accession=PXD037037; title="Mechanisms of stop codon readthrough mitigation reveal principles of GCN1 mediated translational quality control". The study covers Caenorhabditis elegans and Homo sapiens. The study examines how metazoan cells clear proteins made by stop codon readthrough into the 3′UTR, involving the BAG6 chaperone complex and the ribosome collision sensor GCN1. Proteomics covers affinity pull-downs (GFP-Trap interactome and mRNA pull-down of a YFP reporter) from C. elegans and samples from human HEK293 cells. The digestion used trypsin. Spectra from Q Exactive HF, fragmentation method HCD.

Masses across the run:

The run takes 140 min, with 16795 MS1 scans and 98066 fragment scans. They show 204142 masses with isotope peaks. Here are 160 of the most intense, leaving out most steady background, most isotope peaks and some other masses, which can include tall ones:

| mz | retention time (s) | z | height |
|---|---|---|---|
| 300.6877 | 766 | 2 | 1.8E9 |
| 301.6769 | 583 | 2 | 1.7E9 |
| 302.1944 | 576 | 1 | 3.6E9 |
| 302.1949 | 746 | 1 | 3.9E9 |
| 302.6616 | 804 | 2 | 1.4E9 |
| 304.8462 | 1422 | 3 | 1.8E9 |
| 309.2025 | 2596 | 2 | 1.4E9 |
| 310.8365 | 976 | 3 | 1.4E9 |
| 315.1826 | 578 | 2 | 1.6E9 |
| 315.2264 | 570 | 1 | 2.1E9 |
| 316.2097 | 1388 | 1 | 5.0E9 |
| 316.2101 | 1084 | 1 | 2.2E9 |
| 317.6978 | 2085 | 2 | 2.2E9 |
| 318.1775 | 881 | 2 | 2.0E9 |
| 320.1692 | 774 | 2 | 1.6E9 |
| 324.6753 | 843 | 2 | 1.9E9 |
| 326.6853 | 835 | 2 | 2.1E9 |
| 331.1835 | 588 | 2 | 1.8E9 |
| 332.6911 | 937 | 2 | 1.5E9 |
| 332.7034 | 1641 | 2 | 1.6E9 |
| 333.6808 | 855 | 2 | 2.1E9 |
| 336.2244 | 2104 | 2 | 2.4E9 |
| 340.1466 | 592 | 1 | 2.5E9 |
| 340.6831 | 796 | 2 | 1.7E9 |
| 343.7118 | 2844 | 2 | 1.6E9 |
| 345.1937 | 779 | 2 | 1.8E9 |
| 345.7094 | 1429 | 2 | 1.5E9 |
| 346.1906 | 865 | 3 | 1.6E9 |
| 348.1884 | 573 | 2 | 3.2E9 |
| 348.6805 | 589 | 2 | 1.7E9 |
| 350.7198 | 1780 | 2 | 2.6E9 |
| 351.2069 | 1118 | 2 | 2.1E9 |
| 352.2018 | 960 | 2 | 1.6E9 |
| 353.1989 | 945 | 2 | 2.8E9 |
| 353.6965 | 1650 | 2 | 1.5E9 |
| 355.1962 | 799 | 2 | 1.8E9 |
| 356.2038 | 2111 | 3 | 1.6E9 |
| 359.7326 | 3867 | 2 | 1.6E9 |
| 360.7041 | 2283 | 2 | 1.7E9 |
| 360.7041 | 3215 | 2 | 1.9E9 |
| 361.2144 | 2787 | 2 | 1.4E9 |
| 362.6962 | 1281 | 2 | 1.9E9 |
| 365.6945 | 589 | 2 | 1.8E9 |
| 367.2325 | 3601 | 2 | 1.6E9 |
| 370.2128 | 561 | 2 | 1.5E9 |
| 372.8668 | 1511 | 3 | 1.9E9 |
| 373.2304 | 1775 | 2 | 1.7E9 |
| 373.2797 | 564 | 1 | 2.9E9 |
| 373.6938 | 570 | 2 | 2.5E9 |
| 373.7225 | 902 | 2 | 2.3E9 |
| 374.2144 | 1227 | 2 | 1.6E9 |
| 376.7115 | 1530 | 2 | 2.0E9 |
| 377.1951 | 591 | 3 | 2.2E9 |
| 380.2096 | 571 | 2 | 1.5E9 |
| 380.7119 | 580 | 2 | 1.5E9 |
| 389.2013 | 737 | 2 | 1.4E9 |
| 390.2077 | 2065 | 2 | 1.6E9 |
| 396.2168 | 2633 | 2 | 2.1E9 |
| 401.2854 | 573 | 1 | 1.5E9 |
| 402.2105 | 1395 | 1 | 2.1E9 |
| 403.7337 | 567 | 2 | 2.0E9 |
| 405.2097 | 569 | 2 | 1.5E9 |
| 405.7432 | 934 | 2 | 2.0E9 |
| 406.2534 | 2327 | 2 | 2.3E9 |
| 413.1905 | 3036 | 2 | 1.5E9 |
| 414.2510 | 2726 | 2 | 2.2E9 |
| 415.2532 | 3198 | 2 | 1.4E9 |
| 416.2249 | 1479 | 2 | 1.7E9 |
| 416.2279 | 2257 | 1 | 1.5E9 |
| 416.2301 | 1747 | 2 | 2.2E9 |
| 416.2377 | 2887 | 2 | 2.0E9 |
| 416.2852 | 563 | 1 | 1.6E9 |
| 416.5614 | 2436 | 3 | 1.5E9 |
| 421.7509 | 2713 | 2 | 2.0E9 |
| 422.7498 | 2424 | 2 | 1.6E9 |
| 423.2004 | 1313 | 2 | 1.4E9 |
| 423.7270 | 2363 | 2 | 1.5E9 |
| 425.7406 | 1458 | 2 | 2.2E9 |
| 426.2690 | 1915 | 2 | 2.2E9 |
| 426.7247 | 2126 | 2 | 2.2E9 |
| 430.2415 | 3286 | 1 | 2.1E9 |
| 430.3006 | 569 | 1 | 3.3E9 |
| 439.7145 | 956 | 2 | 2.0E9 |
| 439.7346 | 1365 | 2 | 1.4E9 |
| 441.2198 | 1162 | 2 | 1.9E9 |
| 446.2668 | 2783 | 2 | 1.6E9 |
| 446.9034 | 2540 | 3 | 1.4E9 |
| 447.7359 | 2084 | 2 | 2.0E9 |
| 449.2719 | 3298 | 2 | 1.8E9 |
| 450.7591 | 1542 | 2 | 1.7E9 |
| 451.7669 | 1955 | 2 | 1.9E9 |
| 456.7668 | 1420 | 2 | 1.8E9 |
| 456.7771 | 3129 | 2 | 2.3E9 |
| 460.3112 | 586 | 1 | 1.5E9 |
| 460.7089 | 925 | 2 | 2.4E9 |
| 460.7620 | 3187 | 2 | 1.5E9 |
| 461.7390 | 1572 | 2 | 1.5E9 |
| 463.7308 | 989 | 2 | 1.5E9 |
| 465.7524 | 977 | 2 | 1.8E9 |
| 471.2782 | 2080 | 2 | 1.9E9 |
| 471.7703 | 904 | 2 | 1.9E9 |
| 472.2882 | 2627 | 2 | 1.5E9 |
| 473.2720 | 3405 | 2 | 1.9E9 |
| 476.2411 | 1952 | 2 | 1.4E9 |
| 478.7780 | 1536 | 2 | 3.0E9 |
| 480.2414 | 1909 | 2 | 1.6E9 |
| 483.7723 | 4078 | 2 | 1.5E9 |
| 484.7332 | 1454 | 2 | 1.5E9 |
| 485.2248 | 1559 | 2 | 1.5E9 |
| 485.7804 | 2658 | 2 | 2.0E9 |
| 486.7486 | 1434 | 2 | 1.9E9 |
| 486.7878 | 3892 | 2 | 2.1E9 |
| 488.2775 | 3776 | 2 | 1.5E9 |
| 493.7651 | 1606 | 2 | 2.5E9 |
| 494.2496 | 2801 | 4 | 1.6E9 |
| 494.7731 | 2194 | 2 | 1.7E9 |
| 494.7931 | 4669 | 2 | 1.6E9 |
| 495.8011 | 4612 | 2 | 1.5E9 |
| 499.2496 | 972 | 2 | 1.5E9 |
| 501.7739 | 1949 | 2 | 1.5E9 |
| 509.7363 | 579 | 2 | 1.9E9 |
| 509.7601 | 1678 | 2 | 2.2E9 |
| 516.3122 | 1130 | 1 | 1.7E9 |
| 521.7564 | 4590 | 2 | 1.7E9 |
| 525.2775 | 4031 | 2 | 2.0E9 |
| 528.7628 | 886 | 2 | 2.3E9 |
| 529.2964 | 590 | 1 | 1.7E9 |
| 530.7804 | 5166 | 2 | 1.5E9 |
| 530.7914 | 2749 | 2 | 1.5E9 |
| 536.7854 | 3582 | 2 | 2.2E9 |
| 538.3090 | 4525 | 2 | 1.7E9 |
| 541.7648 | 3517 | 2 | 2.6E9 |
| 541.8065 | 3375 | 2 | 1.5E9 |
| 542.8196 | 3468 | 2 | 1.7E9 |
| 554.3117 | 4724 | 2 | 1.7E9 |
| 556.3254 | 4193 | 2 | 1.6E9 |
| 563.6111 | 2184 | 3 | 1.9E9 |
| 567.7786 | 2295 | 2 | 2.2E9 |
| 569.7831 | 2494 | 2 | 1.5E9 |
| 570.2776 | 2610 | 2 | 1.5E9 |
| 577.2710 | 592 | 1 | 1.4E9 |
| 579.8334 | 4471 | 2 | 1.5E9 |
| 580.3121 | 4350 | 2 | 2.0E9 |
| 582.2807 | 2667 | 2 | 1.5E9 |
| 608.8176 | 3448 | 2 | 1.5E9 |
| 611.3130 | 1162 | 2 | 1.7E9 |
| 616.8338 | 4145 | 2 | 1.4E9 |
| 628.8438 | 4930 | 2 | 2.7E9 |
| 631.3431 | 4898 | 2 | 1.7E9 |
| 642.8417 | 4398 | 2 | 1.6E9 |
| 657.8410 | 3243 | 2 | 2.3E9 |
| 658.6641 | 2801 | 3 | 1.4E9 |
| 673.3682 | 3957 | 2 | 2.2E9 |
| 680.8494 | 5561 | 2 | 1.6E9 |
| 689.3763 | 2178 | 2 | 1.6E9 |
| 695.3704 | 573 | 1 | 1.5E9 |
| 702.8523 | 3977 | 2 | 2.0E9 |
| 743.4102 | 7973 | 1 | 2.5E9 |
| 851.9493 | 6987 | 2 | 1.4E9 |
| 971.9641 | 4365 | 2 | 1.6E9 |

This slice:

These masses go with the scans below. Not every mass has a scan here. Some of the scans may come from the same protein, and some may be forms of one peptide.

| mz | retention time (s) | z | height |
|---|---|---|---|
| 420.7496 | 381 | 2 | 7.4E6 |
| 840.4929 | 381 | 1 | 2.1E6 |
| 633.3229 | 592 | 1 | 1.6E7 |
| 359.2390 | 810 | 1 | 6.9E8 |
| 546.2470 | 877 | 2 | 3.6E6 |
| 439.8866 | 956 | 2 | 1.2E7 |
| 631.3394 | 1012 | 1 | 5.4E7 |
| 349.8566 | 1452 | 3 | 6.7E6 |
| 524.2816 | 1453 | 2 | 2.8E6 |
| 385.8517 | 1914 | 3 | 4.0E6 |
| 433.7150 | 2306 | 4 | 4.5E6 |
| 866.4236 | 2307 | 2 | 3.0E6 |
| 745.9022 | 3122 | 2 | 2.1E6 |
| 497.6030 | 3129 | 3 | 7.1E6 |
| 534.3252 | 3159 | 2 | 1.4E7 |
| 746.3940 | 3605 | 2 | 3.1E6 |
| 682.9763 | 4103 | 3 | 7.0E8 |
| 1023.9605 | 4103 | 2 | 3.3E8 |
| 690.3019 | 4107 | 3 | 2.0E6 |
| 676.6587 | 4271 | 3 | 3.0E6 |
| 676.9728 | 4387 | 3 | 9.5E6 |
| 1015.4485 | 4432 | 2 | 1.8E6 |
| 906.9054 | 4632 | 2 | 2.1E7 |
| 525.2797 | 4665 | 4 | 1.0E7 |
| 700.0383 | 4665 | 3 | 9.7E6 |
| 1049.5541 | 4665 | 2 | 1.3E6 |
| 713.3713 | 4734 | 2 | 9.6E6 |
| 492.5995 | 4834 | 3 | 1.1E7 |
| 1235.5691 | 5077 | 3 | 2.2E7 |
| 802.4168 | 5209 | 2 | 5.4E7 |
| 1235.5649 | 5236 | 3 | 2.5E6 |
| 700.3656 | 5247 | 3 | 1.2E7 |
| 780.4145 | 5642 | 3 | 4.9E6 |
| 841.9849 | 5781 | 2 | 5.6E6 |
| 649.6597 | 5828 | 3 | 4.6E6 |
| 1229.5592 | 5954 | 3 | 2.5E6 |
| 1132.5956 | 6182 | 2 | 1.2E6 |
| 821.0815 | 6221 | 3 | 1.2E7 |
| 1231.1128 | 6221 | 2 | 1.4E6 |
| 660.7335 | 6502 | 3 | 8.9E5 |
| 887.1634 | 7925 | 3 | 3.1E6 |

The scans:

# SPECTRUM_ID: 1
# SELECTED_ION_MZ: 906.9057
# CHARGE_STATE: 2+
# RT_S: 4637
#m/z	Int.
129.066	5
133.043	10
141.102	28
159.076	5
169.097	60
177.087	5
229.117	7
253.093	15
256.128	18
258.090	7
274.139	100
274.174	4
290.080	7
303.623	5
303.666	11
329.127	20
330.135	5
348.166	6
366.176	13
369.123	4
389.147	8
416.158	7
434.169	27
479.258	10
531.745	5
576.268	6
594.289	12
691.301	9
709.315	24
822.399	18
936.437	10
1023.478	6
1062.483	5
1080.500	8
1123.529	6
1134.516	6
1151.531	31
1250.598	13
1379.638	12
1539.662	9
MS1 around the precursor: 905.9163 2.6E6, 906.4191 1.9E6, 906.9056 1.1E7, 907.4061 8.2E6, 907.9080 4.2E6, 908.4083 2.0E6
Leading candidate: HDIIDDINSGAVEC[Carbamidomethyl]PAS - near certain
Protein: Large ribosomal subunit protein uL11 (RPL12, P30050, Homo sapiens)
Peak assignments: 129.066 internal GA, 133.043 imm C(cam), 141.102 internal PA-CO, 159.076 y2-H2O, 169.097 internal PA, 177.087 y2, 229.117 internal DI, 253.093 b2, 256.128 y3-H2O, 258.090 internal C[Carbamidomethyl]P, 274.139 y3, 290.080 internal EC[Carbamidomethyl], 329.127 internal C[Carbamidomethyl]PA, 348.166 b3-H2O, 366.176 b3, 389.147 internal VEC[Carbamidomethyl], 416.158 y4-H2O, 434.169 y4, 479.258 b4, 531.745 b10-H2O²⁺, 576.268 b11²⁺, 594.289 b5, 691.301 b6-H2O, 709.315 b6, 822.399 b7, 936.437 b8, 1023.478 b9, 1062.483 b10-H2O, 1080.500 b10, 1123.529 a11, 1134.516 b11-NH3, 1151.531 b11, 1250.598 b12, 1379.638 b13, 1539.662 b14

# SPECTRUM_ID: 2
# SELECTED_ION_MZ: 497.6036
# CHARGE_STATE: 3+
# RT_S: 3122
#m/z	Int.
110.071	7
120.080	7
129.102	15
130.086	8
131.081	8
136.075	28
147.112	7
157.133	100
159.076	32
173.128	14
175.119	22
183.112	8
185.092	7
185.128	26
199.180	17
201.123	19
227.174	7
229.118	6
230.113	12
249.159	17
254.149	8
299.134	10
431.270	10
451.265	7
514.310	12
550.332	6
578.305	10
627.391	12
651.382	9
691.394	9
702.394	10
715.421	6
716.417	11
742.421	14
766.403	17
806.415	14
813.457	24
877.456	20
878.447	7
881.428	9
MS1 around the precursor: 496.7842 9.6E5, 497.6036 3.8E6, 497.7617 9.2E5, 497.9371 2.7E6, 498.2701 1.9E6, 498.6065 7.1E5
Leading candidate: AITGASLADIM[Oxidation]AK[Carbamidomethyl]R - likely
Protein: Large ribosomal subunit protein eL24 (RPL24, P83731, Homo sapiens), if the peptide is right
Peak assignments: 157.133 a2, 175.119 y1, 185.128 b2, 230.113 internal TGA, 431.270 y3, 514.310 y4-CH4SO, 578.305 y4, 627.391 y5-CH4SO, 691.394 y5, 742.421 y6-CH4SO, 806.415 y6, 813.457 y7-CH4SO, 877.456 y7

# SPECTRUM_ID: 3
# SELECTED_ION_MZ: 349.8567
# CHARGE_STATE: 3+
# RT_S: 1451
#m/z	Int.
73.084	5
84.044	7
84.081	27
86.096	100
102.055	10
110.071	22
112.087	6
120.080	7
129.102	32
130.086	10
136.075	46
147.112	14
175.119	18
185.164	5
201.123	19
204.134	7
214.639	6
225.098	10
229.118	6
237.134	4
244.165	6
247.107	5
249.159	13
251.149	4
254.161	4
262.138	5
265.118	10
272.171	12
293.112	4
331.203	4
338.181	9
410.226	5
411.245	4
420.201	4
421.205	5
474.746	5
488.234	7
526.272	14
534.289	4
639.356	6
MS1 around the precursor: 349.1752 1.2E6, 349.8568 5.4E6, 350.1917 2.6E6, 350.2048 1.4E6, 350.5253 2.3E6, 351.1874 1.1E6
Leading candidate: VEYIDRPR - near certain
Protein: BTB/POZ domain-containing protein 1 (BTBD1, Q9H0C5, Homo sapiens)
Peak assignments: 84.044 imm E-H2O, 86.096 imm L/I, 102.055 imm E, 112.087 imm R-NH3, 136.075 imm Y, 175.119 y1, 201.123 a2, 214.639 y3²⁺, 229.118 b2, 254.161 y2-H2O, 265.118 internal EY-CO, 272.171 y2, 293.112 internal EY, 410.226 y6²⁺, 411.245 y3-NH3, 474.746 y7²⁺, 526.272 y4-NH3, 639.356 y5-NH3

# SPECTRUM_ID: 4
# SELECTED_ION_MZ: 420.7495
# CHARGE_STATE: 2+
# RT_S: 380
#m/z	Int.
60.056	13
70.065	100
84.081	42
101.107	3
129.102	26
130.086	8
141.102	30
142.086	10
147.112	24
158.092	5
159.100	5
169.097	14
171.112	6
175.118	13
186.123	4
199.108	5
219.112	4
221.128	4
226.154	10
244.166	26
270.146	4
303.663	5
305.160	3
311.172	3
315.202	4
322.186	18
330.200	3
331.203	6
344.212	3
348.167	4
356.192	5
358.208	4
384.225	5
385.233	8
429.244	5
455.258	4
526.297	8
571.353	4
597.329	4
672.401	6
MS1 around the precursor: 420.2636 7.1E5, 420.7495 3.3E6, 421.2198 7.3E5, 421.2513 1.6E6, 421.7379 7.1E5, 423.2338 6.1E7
Leading candidate: APTK[Carbamidomethyl]AAPK - very likely
Protein: Large ribosomal subunit protein eL24 (RPL24, P83731, Homo sapiens)
Peak assignments: 70.065 imm P, 84.081 imm K-NH3, 101.107 imm K, 129.102 y1-H2O, 130.086 y1-NH3, 141.102 a2, 147.112 y1, 169.097 b2, 171.112 internal PT-CO, 199.108 internal PT, 226.154 y2-H2O, 244.166 y2, 270.146 b3, 315.202 y3, 358.208 internal TK[Carbamidomethyl]A, 384.225 internal PTK[Carbamidomethyl], 385.233 y7²⁺, 429.244 internal TK[Carbamidomethyl]AA, 455.258 b4, 526.297 b5, 571.353 y5, 597.329 b6, 672.401 y6

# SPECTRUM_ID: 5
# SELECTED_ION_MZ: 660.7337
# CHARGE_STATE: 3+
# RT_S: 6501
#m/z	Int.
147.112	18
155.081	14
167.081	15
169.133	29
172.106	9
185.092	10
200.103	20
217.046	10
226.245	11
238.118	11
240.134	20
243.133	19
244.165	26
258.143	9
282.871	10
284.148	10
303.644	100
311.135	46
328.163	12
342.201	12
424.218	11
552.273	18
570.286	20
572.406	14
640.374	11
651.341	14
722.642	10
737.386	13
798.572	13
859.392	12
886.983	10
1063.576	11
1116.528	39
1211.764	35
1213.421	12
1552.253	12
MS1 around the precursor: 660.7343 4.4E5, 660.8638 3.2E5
Leading candidate: QAQIEVVPSASALIIKALK picked at isotope +1 - very likely
Protein: Large ribosomal subunit protein uL11 (RPL12, P30050, Homo sapiens)
Peak assignments: 147.112 y1, 172.106 a2, 200.103 b2, 311.135 b3-NH3, 328.163 b3, 342.201 internal IEV, 424.218 b4-NH3, 552.273 b5-H2O, 570.286 b5, 572.406 y5, 651.341 b6-H2O, 798.572 y7, 1211.764 y12

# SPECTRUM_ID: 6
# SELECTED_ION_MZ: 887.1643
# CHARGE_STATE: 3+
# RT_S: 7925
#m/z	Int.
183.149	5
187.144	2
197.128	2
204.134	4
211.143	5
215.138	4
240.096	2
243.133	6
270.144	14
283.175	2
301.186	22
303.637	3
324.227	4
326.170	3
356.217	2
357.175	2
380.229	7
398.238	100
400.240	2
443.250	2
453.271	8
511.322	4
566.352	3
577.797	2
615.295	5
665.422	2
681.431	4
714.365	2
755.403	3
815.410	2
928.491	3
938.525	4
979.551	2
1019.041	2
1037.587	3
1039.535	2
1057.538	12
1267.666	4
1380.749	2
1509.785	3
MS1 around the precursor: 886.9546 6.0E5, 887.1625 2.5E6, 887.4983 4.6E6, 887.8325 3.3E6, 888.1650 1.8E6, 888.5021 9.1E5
Leading candidate: LTEVKDELEPLLELVEQGIIPPGK - near certain
Protein: Something about silencing protein 10 (UTP3, Q9NQZ2, Homo sapiens)
Peak assignments: 183.149 internal PL-CO, 187.144 a2, 197.128 b2-H2O, 204.134 y2, 211.143 internal PL, 215.138 b2, 243.133 internal EL, 283.175 y3-H2O, 301.186 y3, 324.227 internal PLL, 326.170 b3-H2O, 356.217 internal LLE, 357.175 internal VEQ, 380.229 y4-H2O, 398.238 y4, 443.250 b4, 453.271 internal LEPL, 511.322 y5, 566.352 internal PLLEL, 577.797 b10²⁺, 665.422 internal PLLELV, 681.431 y7, 755.403 b13²⁺, 815.410 b7, 928.491 b8, 938.525 y9, 1037.587 y10, 1039.535 b9-H2O, 1057.538 b9, 1267.666 b11, 1380.749 b12, 1509.785 b13

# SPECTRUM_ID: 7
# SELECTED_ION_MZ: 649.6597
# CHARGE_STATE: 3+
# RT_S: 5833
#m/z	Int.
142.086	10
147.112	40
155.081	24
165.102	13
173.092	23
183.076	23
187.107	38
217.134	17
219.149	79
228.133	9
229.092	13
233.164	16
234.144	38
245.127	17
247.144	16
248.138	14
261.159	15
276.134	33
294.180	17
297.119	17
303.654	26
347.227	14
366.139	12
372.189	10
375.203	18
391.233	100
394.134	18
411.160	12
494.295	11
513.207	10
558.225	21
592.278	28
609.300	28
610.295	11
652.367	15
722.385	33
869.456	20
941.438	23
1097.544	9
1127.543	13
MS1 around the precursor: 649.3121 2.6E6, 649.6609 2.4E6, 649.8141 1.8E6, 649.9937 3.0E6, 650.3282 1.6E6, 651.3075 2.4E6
Leading candidate: VFQFLNAK[Carboxymethyl]C[Carbamidomethyl]ESAFLSK - likely
Protein: Large ribosomal subunit protein eL24 (RPL24, P83731, Homo sapiens), if the peptide is right
Peak assignments: 147.112 y1, 219.149 a2, 234.144 y2, 247.144 b2, 347.227 y3, 372.189 internal NAK[Carboxymethyl], 375.203 b3, 494.295 y4, 652.367 y6, 941.438 y8, 1127.543 y9

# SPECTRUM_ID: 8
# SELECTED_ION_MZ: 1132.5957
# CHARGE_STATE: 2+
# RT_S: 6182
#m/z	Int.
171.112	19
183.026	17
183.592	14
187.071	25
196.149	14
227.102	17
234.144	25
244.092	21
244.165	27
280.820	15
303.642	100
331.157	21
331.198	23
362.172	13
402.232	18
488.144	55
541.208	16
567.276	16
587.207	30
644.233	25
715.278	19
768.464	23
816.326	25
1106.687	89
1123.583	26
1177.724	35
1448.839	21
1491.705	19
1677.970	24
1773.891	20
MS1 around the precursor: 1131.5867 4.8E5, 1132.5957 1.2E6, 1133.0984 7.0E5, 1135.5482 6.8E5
Leading candidate: C[Pyro-carbamidomethyl]TGGEVGATSALAPKIGPLGLSPK - long shot
Protein: Large ribosomal subunit protein uL11 (RPL12, P30050, Homo sapiens), if the peptide is right
Peak assignments: 171.112 internal IG, 187.071 internal GE, 244.092 internal GGE, 244.165 y2, 331.198 y3, 488.144 b5, 587.207 b6, 644.233 b7, 715.278 b8, 768.464 y8, 816.326 b9, 1106.687 y11, 1123.583 prec-H2O²⁺, 1177.724 y12, 1677.970 y18

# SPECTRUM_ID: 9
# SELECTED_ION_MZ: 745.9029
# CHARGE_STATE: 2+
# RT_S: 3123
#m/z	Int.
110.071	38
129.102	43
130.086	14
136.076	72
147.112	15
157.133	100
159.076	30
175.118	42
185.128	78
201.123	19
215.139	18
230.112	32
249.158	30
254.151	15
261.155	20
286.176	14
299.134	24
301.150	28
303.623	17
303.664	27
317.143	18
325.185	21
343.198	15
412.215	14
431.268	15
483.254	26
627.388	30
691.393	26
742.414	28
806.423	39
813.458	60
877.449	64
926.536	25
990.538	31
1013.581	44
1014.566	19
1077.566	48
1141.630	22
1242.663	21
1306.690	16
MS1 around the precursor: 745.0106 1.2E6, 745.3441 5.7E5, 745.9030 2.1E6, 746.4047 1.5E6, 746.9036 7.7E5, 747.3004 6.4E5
Leading candidate: AITGASLADIM[Oxidation]AK[Carbamidomethyl]R - likely
Protein: Large ribosomal subunit protein eL24 (RPL24, P83731, Homo sapiens), if the peptide is right
Peak assignments: 157.133 a2, 159.076 internal TG, 175.118 y1, 185.128 b2, 201.123 internal SL, 215.139 internal IT, 230.112 internal TGA, 286.176 b3, 317.143 internal TGAS, 325.185 b4-H2O, 343.198 b4, 431.268 y3, 483.254 b6-H2O, 627.388 y5-CH4SO, 691.393 y5, 742.414 y6-CH4SO, 806.423 y6, 813.458 y7-CH4SO, 877.449 y7, 926.536 y8-CH4SO, 990.538 y8, 1077.566 y9, 1141.630 y11-CH4SO, 1306.690 y12

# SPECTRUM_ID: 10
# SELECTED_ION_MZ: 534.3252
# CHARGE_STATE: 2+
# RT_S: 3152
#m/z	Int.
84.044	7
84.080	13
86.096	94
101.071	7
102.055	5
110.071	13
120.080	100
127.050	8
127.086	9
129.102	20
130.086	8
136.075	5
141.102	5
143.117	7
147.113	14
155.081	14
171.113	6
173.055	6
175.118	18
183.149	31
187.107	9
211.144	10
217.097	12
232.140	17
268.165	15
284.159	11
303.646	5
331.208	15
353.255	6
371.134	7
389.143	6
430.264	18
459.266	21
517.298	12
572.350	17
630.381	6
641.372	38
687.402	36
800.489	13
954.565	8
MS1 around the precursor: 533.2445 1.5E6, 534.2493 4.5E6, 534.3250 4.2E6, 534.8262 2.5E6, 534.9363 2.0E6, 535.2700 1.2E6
Leading candidate: IGPLGLSPK[Carboxymethyl]K - likely
Protein: Large ribosomal subunit protein uL11 (RPL12, P30050, Homo sapiens), if the peptide is right
Peak assignments: 84.080 imm K-NH3, 86.096 imm L/I, 129.102 y1-H2O, 130.086 y1-NH3, 143.117 a2, 147.113 y1, 171.113 b2, 268.165 b3, 430.264 y3, 517.298 y4, 630.381 y5, 687.402 y6, 800.489 y7, 954.565 y9

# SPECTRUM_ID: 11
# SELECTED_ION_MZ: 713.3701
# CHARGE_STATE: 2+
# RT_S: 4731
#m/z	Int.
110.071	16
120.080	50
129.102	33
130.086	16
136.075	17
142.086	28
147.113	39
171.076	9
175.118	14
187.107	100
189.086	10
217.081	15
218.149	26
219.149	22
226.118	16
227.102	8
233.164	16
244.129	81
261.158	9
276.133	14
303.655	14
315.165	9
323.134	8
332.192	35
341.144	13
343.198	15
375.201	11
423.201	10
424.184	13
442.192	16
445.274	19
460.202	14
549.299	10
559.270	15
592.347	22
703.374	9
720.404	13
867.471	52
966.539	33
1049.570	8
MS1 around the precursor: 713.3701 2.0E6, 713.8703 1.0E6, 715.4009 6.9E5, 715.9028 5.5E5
Leading candidate: TDGK[Carboxymethyl]VFQFLNAK - likely
Protein: Large ribosomal subunit protein eL24 (RPL24, P83731, Homo sapiens), if the peptide is right
Peak assignments: 120.080 imm F, 129.102 y1-H2O, 130.086 y1-NH3, 147.113 y1, 189.086 a2, 217.081 b2, 218.149 y2, 233.164 internal FL-CO, 244.129 internal GK[Carboxymethyl], 261.158 internal FL, 276.133 internal FQ, 315.165 y3-NH3, 332.192 y3, 343.198 internal GK[Carboxymethyl]V, 375.201 internal VFQ, 423.201 internal FQF, 442.192 b4-H2O, 445.274 y4, 460.202 b4, 559.270 b5, 592.347 y5, 703.374 y6-NH3, 720.404 y6, 867.471 y7, 966.539 y8

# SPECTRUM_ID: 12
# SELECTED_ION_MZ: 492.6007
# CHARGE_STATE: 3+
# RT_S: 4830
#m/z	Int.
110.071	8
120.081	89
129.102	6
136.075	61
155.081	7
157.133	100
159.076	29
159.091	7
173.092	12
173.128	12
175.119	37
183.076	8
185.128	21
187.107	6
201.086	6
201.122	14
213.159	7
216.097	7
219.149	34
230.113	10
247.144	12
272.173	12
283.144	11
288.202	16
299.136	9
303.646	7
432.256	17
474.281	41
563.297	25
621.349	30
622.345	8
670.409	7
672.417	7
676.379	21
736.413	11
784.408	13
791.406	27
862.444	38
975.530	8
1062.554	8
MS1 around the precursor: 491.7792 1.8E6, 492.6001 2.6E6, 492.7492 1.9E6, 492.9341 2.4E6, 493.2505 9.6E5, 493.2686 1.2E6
Leading candidate: AITGASLADIMAK[Carboxymethyl]R - likely
Protein: Large ribosomal subunit protein eL24 (RPL24, P83731, Homo sapiens), if the peptide is right
Peak assignments: 157.133 a2, 175.119 y1, 185.128 b2, 216.097 internal GAS, 230.113 internal TGA, 432.256 y3, 563.297 y4, 676.379 y5, 791.406 y6, 862.444 y7, 975.530 y8, 1062.554 y9

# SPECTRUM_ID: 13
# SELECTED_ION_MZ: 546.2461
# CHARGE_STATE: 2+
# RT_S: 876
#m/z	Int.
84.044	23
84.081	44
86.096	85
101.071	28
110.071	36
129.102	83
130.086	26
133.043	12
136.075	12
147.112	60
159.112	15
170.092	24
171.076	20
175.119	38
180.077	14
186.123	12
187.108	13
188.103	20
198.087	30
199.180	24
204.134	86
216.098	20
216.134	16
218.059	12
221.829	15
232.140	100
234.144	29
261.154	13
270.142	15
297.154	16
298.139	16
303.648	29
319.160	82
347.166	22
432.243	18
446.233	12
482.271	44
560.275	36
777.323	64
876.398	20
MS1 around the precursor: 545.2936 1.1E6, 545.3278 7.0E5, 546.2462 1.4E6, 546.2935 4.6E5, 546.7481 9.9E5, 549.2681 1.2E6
Leading candidate: QSVGC[Carbamidomethyl]NVDGR - near certain
Protein: Large ribosomal subunit protein uL11 (RPL12, P30050, Homo sapiens)
Peak assignments: 84.044 imm Q-NH3, 101.071 a1, 133.043 imm C(cam), 175.119 y1, 188.103 a2, 198.087 b2-H2O, 216.098 b2, 232.140 y2, 297.154 b3-H2O, 298.139 b3-NH3, 347.166 y3, 446.233 y4, 560.275 y5, 777.323 y7, 876.398 y8

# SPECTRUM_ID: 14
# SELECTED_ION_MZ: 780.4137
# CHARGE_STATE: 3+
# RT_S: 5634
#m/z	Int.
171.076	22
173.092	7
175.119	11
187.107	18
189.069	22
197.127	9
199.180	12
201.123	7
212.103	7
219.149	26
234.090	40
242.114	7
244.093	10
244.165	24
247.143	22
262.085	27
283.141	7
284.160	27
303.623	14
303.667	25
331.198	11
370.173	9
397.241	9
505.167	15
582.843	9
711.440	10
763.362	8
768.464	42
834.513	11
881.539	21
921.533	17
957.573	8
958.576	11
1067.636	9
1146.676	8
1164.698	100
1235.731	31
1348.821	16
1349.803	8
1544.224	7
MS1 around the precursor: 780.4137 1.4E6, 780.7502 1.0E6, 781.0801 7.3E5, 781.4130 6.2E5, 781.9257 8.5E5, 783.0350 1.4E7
Leading candidate: C[Carbamidomethyl]TGGEVGATSALAPK[Carboxymethyl]IGPLGLSPK - toss-up
Protein: Large ribosomal subunit protein uL11 (RPL12, P30050, Homo sapiens), if the peptide is right
Peak assignments: 173.092 internal AT, 201.123 internal LS, 234.090 a2, 244.093 internal GGE, 244.165 y2, 262.085 b2, 284.160 internal PK[Carboxymethyl], 331.198 y3, 397.241 internal PK[Carboxymethyl]I, 505.167 b5, 582.843 y11²⁺, 711.440 y7, 768.464 y8, 881.539 y9, 1067.636 y10, 1146.676 y11-H2O, 1164.698 y11, 1235.731 y12, 1348.821 y13

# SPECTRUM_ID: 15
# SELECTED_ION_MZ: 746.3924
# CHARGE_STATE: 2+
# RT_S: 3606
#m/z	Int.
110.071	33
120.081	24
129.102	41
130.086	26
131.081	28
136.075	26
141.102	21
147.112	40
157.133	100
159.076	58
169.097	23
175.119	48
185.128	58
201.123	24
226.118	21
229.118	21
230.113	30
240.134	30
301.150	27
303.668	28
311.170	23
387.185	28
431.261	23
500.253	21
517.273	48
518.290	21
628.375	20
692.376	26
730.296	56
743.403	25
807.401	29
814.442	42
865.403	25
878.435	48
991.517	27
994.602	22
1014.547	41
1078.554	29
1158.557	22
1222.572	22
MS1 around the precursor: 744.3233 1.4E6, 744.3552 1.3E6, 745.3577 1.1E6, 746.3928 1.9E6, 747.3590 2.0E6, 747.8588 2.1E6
Leading candidate: AITGASLADIM[Oxidation]AK[Carboxymethyl]R - likely
Protein: Large ribosomal subunit protein eL24 (RPL24, P83731, Homo sapiens), if the peptide is right
Peak assignments: 157.133 a2, 175.119 y1, 185.128 b2, 230.113 internal TGA, 387.185 internal SLAD, 628.375 y5-CH4SO, 692.376 y5, 743.403 y6-CH4SO, 807.401 y6, 814.442 y7-CH4SO, 878.435 y7, 991.517 y8, 1078.554 y9

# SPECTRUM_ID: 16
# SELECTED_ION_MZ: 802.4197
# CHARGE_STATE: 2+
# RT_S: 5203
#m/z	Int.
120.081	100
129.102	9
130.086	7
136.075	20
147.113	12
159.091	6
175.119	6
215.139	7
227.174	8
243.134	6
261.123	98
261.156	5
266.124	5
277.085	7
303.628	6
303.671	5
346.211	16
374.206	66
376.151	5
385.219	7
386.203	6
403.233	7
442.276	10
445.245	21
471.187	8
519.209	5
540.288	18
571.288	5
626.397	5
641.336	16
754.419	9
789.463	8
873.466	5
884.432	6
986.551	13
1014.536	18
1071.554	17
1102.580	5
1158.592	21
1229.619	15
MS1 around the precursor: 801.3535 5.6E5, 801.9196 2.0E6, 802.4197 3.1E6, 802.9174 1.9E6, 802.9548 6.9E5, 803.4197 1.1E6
Leading candidate: LEM[Oxidation]EVLENLQELK - very likely
Protein: Splicing factor YJU2 (YJU2, Q9BW85, Homo sapiens)
Peak assignments: 129.102 y1-H2O, 130.086 y1-NH3, 147.113 y1, 215.139 a2, 243.134 b2, 519.209 b4, 873.466 y7, 986.551 y8

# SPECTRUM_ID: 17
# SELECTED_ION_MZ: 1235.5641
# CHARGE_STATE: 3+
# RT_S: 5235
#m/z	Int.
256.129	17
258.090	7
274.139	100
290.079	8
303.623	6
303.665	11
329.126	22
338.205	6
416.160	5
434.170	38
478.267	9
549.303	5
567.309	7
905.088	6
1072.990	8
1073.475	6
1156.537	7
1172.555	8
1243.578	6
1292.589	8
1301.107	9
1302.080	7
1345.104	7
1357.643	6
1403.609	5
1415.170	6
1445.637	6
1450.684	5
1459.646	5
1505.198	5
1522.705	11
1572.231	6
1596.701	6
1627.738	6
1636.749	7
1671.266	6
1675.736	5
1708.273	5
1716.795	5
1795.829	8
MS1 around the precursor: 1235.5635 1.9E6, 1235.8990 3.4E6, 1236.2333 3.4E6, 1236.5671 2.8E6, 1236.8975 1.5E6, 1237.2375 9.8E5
Leading candidate: EILGTAQSVGC[Carbamidomethyl]N[Deamidated]VDGRHPHDIIDDINSGAVEC[Carbamidomethyl]PAS - toss-up; else EILGTAQSVGC[Carbamidomethyl]NVDGR[Deamidated]HPHDIIDDINSGAVEC[Carbamidomethyl]PAS - long shot
These differ only in where the modification sits.
Protein: Large ribosomal subunit protein uL11 (RPL12, P30050, Homo sapiens), if the peptide is right
Peak assignments, taking the likeliest candidate: 256.129 y3-H2O, 258.090 internal C[Carbamidomethyl]P, 274.139 y3, 290.079 internal EC[Carbamidomethyl], 329.126 internal C[Carbamidomethyl]PA, 338.205 b3-H2O, 416.160 y4-H2O, 434.170 y4, 567.309 b6-H2O, 1072.990 b20²⁺, 1243.578 b23²⁺, 1292.589 b24-NH3²⁺, 1301.107 b24²⁺, 1357.643 b25²⁺, 1403.609 y26²⁺, 1445.637 b14, 1627.738 b31-NH3²⁺, 1675.736 y16, 1795.829 b17

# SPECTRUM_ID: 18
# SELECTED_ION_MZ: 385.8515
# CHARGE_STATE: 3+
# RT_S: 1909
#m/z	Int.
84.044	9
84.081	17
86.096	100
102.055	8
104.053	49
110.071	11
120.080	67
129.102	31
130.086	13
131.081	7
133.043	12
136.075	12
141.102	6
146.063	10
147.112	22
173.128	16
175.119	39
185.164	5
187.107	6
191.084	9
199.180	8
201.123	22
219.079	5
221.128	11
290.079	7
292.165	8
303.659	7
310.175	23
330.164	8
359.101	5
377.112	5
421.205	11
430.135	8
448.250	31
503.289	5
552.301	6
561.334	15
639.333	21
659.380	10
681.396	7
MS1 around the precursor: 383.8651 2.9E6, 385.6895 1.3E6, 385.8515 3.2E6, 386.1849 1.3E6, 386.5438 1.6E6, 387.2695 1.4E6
Leading candidate: C[Carbamidomethyl]ESAFLSK[Carboxymethyl]R - likely
Protein: Large ribosomal subunit protein eL24 (RPL24, P83731, Homo sapiens), if the peptide is right
Peak assignments: 84.044 imm E-H2O, 86.096 imm L/I, 102.055 imm E, 120.080 imm F, 133.043 a1, 173.128 internal LS-CO, 175.119 y1, 201.123 internal LS, 290.079 b2, 359.101 b3-H2O, 377.112 b3, 430.135 b4-H2O, 448.250 y3, 561.334 y4

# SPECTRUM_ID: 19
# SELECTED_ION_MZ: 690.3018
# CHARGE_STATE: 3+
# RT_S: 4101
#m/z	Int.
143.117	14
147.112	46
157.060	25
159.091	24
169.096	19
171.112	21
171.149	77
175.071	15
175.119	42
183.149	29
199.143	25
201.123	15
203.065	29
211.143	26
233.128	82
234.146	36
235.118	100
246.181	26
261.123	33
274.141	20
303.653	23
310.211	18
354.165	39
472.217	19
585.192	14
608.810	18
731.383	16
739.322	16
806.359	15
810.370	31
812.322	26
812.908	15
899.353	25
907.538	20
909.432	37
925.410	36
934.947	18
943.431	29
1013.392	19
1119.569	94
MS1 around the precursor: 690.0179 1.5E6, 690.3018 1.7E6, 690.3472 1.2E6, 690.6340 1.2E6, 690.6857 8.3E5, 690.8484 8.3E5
Leading candidate: HPHDIIDDINSGAVEC[Carbamidomethyl]PAS plus a sodium ion in place of a proton (+21.982 Da), site not determined - toss-up
Protein: Large ribosomal subunit protein uL11 (RPL12, P30050, Homo sapiens), if the peptide is right
Peak assignments: 235.118 b2, 274.141 y3, 354.165 b3-H2O, 472.217 b8²⁺, 585.192 y5, 812.322 y8, 899.353 y9, 925.410 b8-H2O, 943.431 b8, 1013.392 y10

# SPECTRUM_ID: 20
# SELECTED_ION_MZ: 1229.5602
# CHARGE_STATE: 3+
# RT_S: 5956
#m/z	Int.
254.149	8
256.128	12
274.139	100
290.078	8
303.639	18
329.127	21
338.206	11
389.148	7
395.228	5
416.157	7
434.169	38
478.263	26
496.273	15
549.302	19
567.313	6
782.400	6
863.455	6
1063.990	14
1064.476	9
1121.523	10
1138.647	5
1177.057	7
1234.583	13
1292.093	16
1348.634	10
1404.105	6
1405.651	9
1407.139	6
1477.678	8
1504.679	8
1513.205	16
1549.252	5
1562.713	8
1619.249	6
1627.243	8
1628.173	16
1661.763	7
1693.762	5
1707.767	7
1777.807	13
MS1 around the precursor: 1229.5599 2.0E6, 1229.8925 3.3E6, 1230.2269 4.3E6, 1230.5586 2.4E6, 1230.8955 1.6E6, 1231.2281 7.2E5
Leading candidate: EILGTAQSVGC[Carbamidomethyl]N[Ammonia-loss]VDGRHPHDIIDDINSGAVEC[Carbamidomethyl]PAS - long shot
Protein: Large ribosomal subunit protein uL11 (RPL12, P30050, Homo sapiens), if the peptide is right
Peak assignments: 256.128 y3-H2O, 274.139 y3, 290.078 internal EC[Carbamidomethyl], 329.127 internal C[Carbamidomethyl]PA, 338.206 b3-H2O, 389.148 internal VEC[Carbamidomethyl], 395.228 b4-H2O, 416.157 y4-H2O, 434.169 y4, 496.273 b5-H2O, 567.313 b6-H2O, 782.400 b8-H2O, 1063.990 b20²⁺, 1121.523 y21-H2O²⁺, 1177.057 b22²⁺, 1234.583 b23²⁺, 1292.093 b24²⁺, 1348.634 b25²⁺, 1405.651 b26²⁺, 1477.678 b28²⁺, 1504.679 b29-NH3²⁺, 1513.205 b29²⁺, 1562.713 b30²⁺, 1627.243 b31²⁺, 1777.807 b17

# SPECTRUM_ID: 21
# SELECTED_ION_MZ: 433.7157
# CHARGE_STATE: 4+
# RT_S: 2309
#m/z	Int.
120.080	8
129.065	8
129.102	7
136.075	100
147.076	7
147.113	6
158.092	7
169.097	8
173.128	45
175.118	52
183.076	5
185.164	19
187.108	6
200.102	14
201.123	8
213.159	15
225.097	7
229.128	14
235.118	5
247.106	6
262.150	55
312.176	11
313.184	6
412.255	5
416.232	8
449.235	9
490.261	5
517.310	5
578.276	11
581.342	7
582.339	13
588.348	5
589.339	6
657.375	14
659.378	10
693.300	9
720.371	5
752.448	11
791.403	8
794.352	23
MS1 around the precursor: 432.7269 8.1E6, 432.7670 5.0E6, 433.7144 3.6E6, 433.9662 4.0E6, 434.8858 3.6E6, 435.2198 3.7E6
Leading candidate: VLAQYYTVTDEHHR - near certain
Protein: Cell growth-regulating nucleolar protein (LYAR, Q9NX58, Homo sapiens)
Peak assignments: 136.075 imm Y, 158.092 y1-NH3, 173.128 internal TV-CO, 175.118 y1, 185.164 a2, 200.102 internal AQ, 201.123 internal TV, 213.159 b2, 312.176 y2, 313.184 internal LAQ, 412.255 b4, 449.235 y3, 578.276 y4, 693.300 y5, 720.371 b6-H2O, 794.352 y6

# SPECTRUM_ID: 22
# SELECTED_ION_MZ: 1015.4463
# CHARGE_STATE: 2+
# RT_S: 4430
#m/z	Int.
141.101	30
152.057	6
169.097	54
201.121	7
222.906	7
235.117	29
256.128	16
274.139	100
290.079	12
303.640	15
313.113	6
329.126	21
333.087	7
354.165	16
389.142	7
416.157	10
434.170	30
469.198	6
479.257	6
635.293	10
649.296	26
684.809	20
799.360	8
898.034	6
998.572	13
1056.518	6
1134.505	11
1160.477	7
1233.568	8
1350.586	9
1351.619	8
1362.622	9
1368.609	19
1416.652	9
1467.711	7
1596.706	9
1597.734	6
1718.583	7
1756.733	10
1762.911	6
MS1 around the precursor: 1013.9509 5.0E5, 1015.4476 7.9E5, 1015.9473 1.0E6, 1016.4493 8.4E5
Leading candidate: HPHDIIDDIN[Ammonia-loss]SGAVEC[Carbamidomethyl]PAS - long shot
Protein: Large ribosomal subunit protein uL11 (RPL12, P30050, Homo sapiens), if the peptide is right
Peak assignments: 141.101 internal PA-CO, 169.097 internal PA, 235.117 b2, 256.128 y3-H2O, 274.139 y3, 290.079 internal EC[Carbamidomethyl], 313.113 internal N[Ammonia-loss]SGA, 329.126 internal C[Carbamidomethyl]PA, 354.165 b3-H2O, 416.157 y4-H2O, 434.170 y4, 469.198 b4-H2O, 479.257 internal HDII, 649.296 b12²⁺, 684.809 b13²⁺, 1056.518 b9, 1350.586 b13-H2O, 1368.609 b13, 1467.711 b14, 1596.706 b15, 1756.733 b16

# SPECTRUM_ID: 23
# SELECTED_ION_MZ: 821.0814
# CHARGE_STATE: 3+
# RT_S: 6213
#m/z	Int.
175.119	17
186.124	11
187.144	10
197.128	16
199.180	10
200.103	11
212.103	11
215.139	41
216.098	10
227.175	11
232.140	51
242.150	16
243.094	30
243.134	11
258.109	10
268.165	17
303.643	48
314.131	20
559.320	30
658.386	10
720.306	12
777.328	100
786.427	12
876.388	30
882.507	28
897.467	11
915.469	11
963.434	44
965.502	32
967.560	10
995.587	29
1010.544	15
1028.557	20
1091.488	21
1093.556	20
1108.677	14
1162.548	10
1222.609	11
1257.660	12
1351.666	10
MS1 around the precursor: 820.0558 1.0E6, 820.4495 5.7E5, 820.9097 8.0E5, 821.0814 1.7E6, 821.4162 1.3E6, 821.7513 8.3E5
Against scan 13, the neutral mass is about 1369.74 Da heavier. Shared peaks include that scan's y1, y2, y7 and y8.
Leading candidate: ELSGTIK[Carbamidomethyl]EILGTAQSVGC[Carbamidomethyl]NVDGR - likely
Protein: Large ribosomal subunit protein uL11 (RPL12, P30050, Homo sapiens), if the peptide is right
Peak assignments: 175.119 y1, 199.180 internal IL-CO, 200.103 internal AQ, 215.139 a2, 216.098 internal QS, 227.175 internal IL, 232.140 y2, 243.134 b2, 720.306 y6, 777.328 y7, 786.427 b7, 876.388 y8, 897.467 b8-H2O, 915.469 b8, 963.434 y9, 1010.544 b9-H2O, 1028.557 b9, 1091.488 y10, 1162.548 y11

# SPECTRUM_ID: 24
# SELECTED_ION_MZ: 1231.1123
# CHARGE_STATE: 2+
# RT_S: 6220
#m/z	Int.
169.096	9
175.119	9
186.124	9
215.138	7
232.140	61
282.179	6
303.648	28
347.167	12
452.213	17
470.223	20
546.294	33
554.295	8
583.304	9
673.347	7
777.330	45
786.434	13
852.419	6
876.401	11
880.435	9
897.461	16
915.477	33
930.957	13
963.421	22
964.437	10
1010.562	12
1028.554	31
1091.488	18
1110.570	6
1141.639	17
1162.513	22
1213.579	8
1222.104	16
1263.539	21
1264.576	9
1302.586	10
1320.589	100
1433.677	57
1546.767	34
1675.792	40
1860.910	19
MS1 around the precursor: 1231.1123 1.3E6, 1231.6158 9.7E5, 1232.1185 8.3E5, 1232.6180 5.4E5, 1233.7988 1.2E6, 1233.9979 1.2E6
Against scan 13, this peptide measures about 1369.73 Da heavier. The peaks in common include that scan's y1, y2, y3, y7 and y8.
Leading candidate: ELSGTIK[Carbamidomethyl]EILGTAQSVGC[Carbamidomethyl]NVDGR - very likely
Protein: Large ribosomal subunit protein uL11 (RPL12, P30050, Homo sapiens)
Peak assignments: 175.119 y1, 215.138 a2, 232.140 y2, 347.167 y3, 470.223 b5-H2O, 583.304 b6-H2O, 777.330 y7, 786.434 b7, 876.401 y8, 897.461 b8-H2O, 915.477 b8, 930.957 y17²⁺, 963.421 y9, 1010.562 b9-H2O, 1028.554 b9, 1091.488 y10, 1141.639 b10, 1162.513 y11, 1222.104 prec-H2O²⁺, 1302.586 y13-H2O, 1320.589 y13, 1433.677 y14, 1546.767 y15, 1675.792 y16, 1860.910 y17

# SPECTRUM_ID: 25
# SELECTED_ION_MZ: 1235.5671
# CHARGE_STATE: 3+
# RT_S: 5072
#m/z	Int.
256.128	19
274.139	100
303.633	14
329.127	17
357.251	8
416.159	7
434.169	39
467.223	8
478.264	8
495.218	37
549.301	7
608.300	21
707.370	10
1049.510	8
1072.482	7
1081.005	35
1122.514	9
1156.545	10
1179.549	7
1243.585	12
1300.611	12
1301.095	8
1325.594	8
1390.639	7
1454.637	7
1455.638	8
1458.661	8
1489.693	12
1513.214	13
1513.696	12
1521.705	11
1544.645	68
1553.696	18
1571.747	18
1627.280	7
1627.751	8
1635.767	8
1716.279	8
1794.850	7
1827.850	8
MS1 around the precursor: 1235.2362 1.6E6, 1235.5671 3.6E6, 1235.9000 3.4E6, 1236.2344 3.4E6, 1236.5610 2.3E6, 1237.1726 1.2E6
Leading candidate: EILGTAQSVGC[Carbamidomethyl]NVDGR[Deamidated]HPHDIIDDINSGAVEC[Carbamidomethyl]PAS - long shot; else EILGTAQSVGC[Carbamidomethyl]NVDGRHPHDIIDDIN[Deamidated]SGAVEC[Carbamidomethyl]PAS - long shot; else EILGTAQSVGC[Carbamidomethyl]N[Deamidated]VDGRHPHDIIDDINSGAVEC[Carbamidomethyl]PAS - long shot
These differ only in where the modification sits.
Protein: Large ribosomal subunit protein uL11 (RPL12, P30050, Homo sapiens), if the peptide is right
Peak assignments, taking the likeliest candidate: 256.128 y3-H2O, 274.139 y3, 329.127 internal C[Carbamidomethyl]PA, 416.159 y4-H2O, 434.169 y4, 1243.585 b23²⁺, 1301.095 b24²⁺, 1513.214 b29-H2O²⁺, 1513.696 b29-NH3²⁺, 1571.747 b30²⁺, 1627.751 b31-NH3²⁺, 1716.279 b32²⁺

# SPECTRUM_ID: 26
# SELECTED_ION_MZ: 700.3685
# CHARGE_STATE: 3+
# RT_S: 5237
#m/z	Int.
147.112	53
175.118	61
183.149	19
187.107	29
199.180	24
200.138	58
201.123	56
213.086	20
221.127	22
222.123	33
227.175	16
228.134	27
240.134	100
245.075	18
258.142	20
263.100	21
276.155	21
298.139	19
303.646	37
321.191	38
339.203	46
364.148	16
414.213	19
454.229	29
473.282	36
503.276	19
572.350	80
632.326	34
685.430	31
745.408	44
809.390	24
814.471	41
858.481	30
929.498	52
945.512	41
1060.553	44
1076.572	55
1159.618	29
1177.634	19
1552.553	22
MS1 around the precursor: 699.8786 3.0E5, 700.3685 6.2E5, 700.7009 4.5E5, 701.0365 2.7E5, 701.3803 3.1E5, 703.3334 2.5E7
Leading candidate: NIK[Carboxymethyl]HSGNITFDEIVNIAR - likely
Protein: Large ribosomal subunit protein uL11 (RPL12, P30050, Homo sapiens), if the peptide is right
Peak assignments: 175.118 y1, 200.138 a2, 228.134 b2, 364.148 internal TFD, 473.282 y4, 572.350 y5, 685.430 y6, 809.390 b7, 814.471 y7, 929.498 y8, 1076.572 y9, 1159.618 y10-H2O

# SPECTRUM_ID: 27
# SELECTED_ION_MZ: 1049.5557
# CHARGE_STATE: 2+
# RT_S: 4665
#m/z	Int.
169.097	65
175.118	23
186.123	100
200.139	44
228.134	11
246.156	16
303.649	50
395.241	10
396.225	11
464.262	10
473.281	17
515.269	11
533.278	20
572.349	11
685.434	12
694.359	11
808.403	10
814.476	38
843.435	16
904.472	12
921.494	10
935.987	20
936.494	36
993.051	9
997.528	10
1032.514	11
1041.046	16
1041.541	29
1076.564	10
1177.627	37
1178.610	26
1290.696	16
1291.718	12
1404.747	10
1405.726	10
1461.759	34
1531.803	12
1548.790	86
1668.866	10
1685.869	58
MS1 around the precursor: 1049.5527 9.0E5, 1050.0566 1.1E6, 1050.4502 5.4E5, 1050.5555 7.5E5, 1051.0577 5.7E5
Leading candidate: NIK[Carbamidomethyl]HSGNITFDEIVNIAR - very likely
Protein: Large ribosomal subunit protein uL11 (RPL12, P30050, Homo sapiens)
Peak assignments: 175.118 y1, 200.139 a2, 228.134 b2, 246.156 y2, 395.241 b3-H2O, 396.225 b3-NH3, 473.281 y4, 533.278 b4-NH3, 572.349 y5, 685.434 y6, 694.359 b6, 808.403 b7, 814.476 y7, 843.435 y15²⁺, 904.472 b8-NH3, 921.494 b8, 935.987 y16²⁺, 936.494 y16²⁺ isotope, 1041.046 prec-NH3²⁺, 1041.541 prec-NH3²⁺ isotope, 1076.564 y9, 1177.627 y10, 1290.696 y11, 1404.747 y12, 1461.759 y13, 1548.790 y14, 1685.869 y15

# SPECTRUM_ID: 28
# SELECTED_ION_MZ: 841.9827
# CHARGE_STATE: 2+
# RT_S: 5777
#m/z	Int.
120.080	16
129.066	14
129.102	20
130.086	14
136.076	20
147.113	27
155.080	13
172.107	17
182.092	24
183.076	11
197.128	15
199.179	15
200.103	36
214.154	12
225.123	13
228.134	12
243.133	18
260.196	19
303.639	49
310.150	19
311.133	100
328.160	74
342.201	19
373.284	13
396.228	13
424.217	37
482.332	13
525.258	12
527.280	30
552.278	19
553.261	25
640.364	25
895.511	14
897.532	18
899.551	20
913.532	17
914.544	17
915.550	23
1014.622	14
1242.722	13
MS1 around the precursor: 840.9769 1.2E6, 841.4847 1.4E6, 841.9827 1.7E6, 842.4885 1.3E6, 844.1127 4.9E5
Leading candidate: QAQIEVVP[Oxidation]SASALIIK - likely
Protein: Large ribosomal subunit protein uL11 (RPL12, P30050, Homo sapiens), if the peptide is right
Peak assignments: 129.102 y1-H2O, 130.086 y1-NH3, 147.113 y1, 172.107 a2, 182.092 b2-H2O, 183.076 b2-NH3, 200.103 b2, 225.123 internal IE-H2O, 243.133 internal IE, 260.196 y2, 310.150 b3-H2O, 311.133 b3-NH3, 328.160 b3, 342.201 internal IEV, 373.284 y3, 424.217 b4-NH3, 552.278 b5-H2O, 553.261 b5-NH3, 897.532 y9-H2O, 915.550 y9, 1014.622 y10, 1242.722 y12

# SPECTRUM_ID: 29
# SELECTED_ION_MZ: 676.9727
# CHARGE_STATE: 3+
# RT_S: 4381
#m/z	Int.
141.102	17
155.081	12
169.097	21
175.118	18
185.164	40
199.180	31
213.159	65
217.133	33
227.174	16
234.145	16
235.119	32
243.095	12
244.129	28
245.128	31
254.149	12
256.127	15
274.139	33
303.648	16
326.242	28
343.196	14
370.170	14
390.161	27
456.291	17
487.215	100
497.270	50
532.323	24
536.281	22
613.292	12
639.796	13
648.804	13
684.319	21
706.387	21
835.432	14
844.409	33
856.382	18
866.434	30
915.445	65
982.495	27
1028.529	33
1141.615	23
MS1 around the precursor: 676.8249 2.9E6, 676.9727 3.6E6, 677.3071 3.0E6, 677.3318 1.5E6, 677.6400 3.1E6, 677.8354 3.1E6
Leading candidate: HPHDIID[Dehydrated]DINSGAVEC[Carbamidomethyl]PAS - long shot; else HPHD[Dehydrated]IIDDINSGAVEC[Carbamidomethyl]PAS - long shot; else HPHDIIDD[Dehydrated]INSGAVEC[Carbamidomethyl]PAS - long shot
These differ only in where the modification sits.
Protein: Large ribosomal subunit protein uL11 (RPL12, P30050, Homo sapiens), if the peptide is right
Peak assignments, taking the likeliest candidate: 235.119 b2, 256.127 y3-H2O, 274.139 y3, 639.796 b12-H2O²⁺, 648.804 b12²⁺, 684.319 b13²⁺

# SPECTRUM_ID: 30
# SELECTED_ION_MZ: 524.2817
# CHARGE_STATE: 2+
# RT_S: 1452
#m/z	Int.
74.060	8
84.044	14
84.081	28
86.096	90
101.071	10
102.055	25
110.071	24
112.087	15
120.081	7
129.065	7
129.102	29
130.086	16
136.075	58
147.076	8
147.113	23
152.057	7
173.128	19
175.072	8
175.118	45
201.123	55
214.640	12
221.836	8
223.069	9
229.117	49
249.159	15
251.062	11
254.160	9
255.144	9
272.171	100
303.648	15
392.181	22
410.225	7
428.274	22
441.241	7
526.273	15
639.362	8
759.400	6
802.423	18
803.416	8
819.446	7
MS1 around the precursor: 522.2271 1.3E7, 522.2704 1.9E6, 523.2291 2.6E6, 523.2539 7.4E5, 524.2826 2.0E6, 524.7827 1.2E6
The same neutral mass as scan 3, at another charge and at about the same time. The peaks in common include that scan's b2, y1, y2 and y6²⁺.
Leading candidate: VEYIDRPR - near certain
Protein: BTB/POZ domain-containing protein 1 (BTBD1, Q9H0C5, Homo sapiens)
Peak assignments: 84.044 imm E-H2O, 86.096 imm L/I, 102.055 imm E, 112.087 imm R-NH3, 136.075 imm Y, 175.118 y1, 201.123 a2, 229.117 b2, 254.160 y2-H2O, 255.144 y2-NH3, 272.171 y2, 392.181 b3, 410.225 y6²⁺, 428.274 y3, 526.273 y4-NH3, 639.362 y5-NH3, 802.423 y6-NH3, 819.446 y6

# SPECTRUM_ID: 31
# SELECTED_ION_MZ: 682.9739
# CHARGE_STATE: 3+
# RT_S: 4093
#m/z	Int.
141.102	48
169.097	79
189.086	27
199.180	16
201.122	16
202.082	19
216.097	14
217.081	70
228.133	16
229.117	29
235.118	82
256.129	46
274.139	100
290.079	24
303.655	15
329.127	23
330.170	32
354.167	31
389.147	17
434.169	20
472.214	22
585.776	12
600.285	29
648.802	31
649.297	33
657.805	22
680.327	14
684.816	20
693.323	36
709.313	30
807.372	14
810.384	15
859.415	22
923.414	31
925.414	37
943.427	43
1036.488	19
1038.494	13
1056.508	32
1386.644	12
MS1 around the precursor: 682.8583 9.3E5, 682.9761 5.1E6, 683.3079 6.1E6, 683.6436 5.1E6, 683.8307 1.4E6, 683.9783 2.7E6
Compared with scan 1, this peptide measures about 234.10 Da heavier. The peaks in common include that scan's y3 and y4. Moved by the same mass, divided by the ion's charge: that scan's b3 to 600.285 (b5 here), b6 to 943.427 (b8 here), b7 to 1056.508 (b9 here), b11²⁺ to 693.323 (b13²⁺ here).
Leading candidate: HPHDIIDDINSGAVEC[Carbamidomethyl]PAS - near certain
Protein: Large ribosomal subunit protein uL11 (RPL12, P30050, Homo sapiens)
Peak assignments: 141.102 internal PA-CO, 169.097 internal PA, 201.122 internal DI-CO, 202.082 internal NS, 216.097 internal SGA, 228.133 internal IN, 229.117 internal DI, 235.118 b2, 256.129 y3-H2O, 274.139 y3, 290.079 internal EC[Carbamidomethyl], 329.127 internal C[Carbamidomethyl]PA, 354.167 b3-H2O, 389.147 internal VEC[Carbamidomethyl], 434.169 y4, 472.214 b8²⁺, 585.776 b10²⁺, 600.285 b5, 648.802 b12-H2O²⁺, 649.297 b12-NH3²⁺, 657.805 b12²⁺, 684.816 b13-NH3²⁺, 693.323 b13²⁺, 807.372 b15²⁺, 810.384 b7-H2O, 925.414 b8-H2O, 943.427 b8, 1038.494 b9-H2O, 1056.508 b9

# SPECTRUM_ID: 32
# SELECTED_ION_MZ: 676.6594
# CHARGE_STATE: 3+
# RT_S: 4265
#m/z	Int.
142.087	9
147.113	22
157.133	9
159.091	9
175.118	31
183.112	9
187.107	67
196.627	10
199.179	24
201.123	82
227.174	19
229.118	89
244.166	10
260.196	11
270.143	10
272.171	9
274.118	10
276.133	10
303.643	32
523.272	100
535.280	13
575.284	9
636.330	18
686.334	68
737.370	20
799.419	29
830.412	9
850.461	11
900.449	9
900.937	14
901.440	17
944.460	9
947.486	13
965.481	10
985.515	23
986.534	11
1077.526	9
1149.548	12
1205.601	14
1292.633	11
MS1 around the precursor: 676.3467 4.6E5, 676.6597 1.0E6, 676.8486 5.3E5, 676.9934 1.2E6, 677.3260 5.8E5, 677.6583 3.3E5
Leading candidate: VELC[Carbamidomethyl]SFSGYK[Carboxymethyl]IYPGHGR - likely
Protein: Large ribosomal subunit protein eL24 (RPL24, P83731, Homo sapiens), if the peptide is right
Peak assignments: 175.118 y1, 201.123 a2, 229.118 b2, 523.272 y5, 686.334 y6, 799.419 y7, 985.515 y8, 1205.601 y10, 1292.633 y11

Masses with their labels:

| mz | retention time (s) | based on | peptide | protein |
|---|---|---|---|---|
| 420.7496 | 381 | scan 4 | APTK[Carbamidomethyl]AAPK | RPL24 |
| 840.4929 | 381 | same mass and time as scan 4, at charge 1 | APTK[Carbamidomethyl]AAPK | RPL24 |
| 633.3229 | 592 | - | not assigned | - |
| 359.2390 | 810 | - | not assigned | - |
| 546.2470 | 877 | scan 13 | QSVGC[Carbamidomethyl]NVDGR | RPL12 |
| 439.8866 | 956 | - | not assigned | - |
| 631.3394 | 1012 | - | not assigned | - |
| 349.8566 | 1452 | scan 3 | VEYIDRPR | BTBD1 |
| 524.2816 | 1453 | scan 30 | VEYIDRPR | BTBD1 |
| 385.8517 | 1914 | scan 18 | C[Carbamidomethyl]ESAFLSK[Carboxymethyl]R (uncertain) | RPL24, if the peptide is right |
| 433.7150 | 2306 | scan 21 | VLAQYYTVTDEHHR | LYAR |
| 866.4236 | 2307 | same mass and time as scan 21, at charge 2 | VLAQYYTVTDEHHR | LYAR |
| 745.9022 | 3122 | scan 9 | AITGASLADIM[Oxidation]AK[Carbamidomethyl]R (uncertain) | RPL24, if the peptide is right |
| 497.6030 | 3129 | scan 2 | AITGASLADIM[Oxidation]AK[Carbamidomethyl]R (uncertain) | RPL24, if the peptide is right |
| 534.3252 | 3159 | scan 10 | IGPLGLSPK[Carboxymethyl]K (uncertain) | RPL12, if the peptide is right |
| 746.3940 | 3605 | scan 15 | AITGASLADIM[Oxidation]AK[Carboxymethyl]R (uncertain) | RPL24, if the peptide is right |
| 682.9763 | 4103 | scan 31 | HPHDIIDDINSGAVEC[Carbamidomethyl]PAS | RPL12 |
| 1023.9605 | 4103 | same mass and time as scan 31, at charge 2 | HPHDIIDDINSGAVEC[Carbamidomethyl]PAS | RPL12 |
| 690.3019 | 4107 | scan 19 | HPHDIIDDINSGAVEC[Carbamidomethyl]PAS with a sodium ion in place of a proton (+21.982 Da); the site is not settled (only a guess) | RPL12, if the peptide is right |
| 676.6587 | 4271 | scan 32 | VELC[Carbamidomethyl]SFSGYK[Carboxymethyl]IYPGHGR (uncertain) | RPL24, if the peptide is right |
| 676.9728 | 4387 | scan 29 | HPHDIID[Dehydrated]DINSGAVEC[Carbamidomethyl]PAS (only a guess) | RPL12, if the peptide is right |
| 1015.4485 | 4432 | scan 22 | HPHDIIDDIN[Ammonia-loss]SGAVEC[Carbamidomethyl]PAS (only a guess) | RPL12, if the peptide is right |
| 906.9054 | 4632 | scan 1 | HDIIDDINSGAVEC[Carbamidomethyl]PAS | RPL12 |
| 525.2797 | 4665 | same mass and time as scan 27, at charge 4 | NIK[Carbamidomethyl]HSGNITFDEIVNIAR | RPL12 |
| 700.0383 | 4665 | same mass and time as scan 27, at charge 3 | NIK[Carbamidomethyl]HSGNITFDEIVNIAR | RPL12 |
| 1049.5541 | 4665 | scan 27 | NIK[Carbamidomethyl]HSGNITFDEIVNIAR | RPL12 |
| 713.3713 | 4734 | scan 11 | TDGK[Carboxymethyl]VFQFLNAK (uncertain) | RPL24, if the peptide is right |
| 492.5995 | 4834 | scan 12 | AITGASLADIMAK[Carboxymethyl]R (uncertain) | RPL24, if the peptide is right |
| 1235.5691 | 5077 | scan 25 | EILGTAQSVGC[Carbamidomethyl]NVDGR[Deamidated]HPHDIIDDINSGAVEC[Carbamidomethyl]PAS (only a guess) | RPL12, if the peptide is right |
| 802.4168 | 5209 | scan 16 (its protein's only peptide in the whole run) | LEM[Oxidation]EVLENLQELK | YJU2 (rests on one peptide) |
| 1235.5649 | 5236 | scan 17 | EILGTAQSVGC[Carbamidomethyl]N[Deamidated]VDGRHPHDIIDDINSGAVEC[Carbamidomethyl]PAS (only a guess) | RPL12, if the peptide is right |
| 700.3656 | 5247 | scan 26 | NIK[Carboxymethyl]HSGNITFDEIVNIAR (uncertain) | RPL12, if the peptide is right |
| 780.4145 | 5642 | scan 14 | C[Carbamidomethyl]TGGEVGATSALAPK[Carboxymethyl]IGPLGLSPK (only a guess) | RPL12, if the peptide is right |
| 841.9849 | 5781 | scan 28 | QAQIEVVP[Oxidation]SASALIIK (uncertain) | RPL12, if the peptide is right |
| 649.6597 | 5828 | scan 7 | VFQFLNAK[Carboxymethyl]C[Carbamidomethyl]ESAFLSK (uncertain) | RPL24, if the peptide is right |
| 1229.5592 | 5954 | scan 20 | EILGTAQSVGC[Carbamidomethyl]N[Ammonia-loss]VDGRHPHDIIDDINSGAVEC[Carbamidomethyl]PAS (only a guess) | RPL12, if the peptide is right |
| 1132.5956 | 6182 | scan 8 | C[Pyro-carbamidomethyl]TGGEVGATSALAPKIGPLGLSPK (only a guess) | RPL12, if the peptide is right |
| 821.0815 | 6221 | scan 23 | ELSGTIK[Carbamidomethyl]EILGTAQSVGC[Carbamidomethyl]NVDGR (uncertain) | RPL12, if the peptide is right |
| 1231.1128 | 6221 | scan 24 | ELSGTIK[Carbamidomethyl]EILGTAQSVGC[Carbamidomethyl]NVDGR | RPL12 |
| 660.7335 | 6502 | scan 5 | QAQIEVVPSASALIIKALK picked at isotope +1 | RPL12 |
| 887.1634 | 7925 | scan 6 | LTEVKDELEPLLELVEQGIIPPGK | UTP3 |

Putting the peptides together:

- Scans 1, 5, 13, 24, 27 and 31: 6 peptides of Large ribosomal subunit protein uL11 (RPL12, P30050, Homo sapiens). These scans cover residues 68-86, 97-114 and 124-165 of its 165 residues. Scans 8, 10, 14, 17, 19, 20, 22, 23, 25, 26, 28 and 29 may belong here too.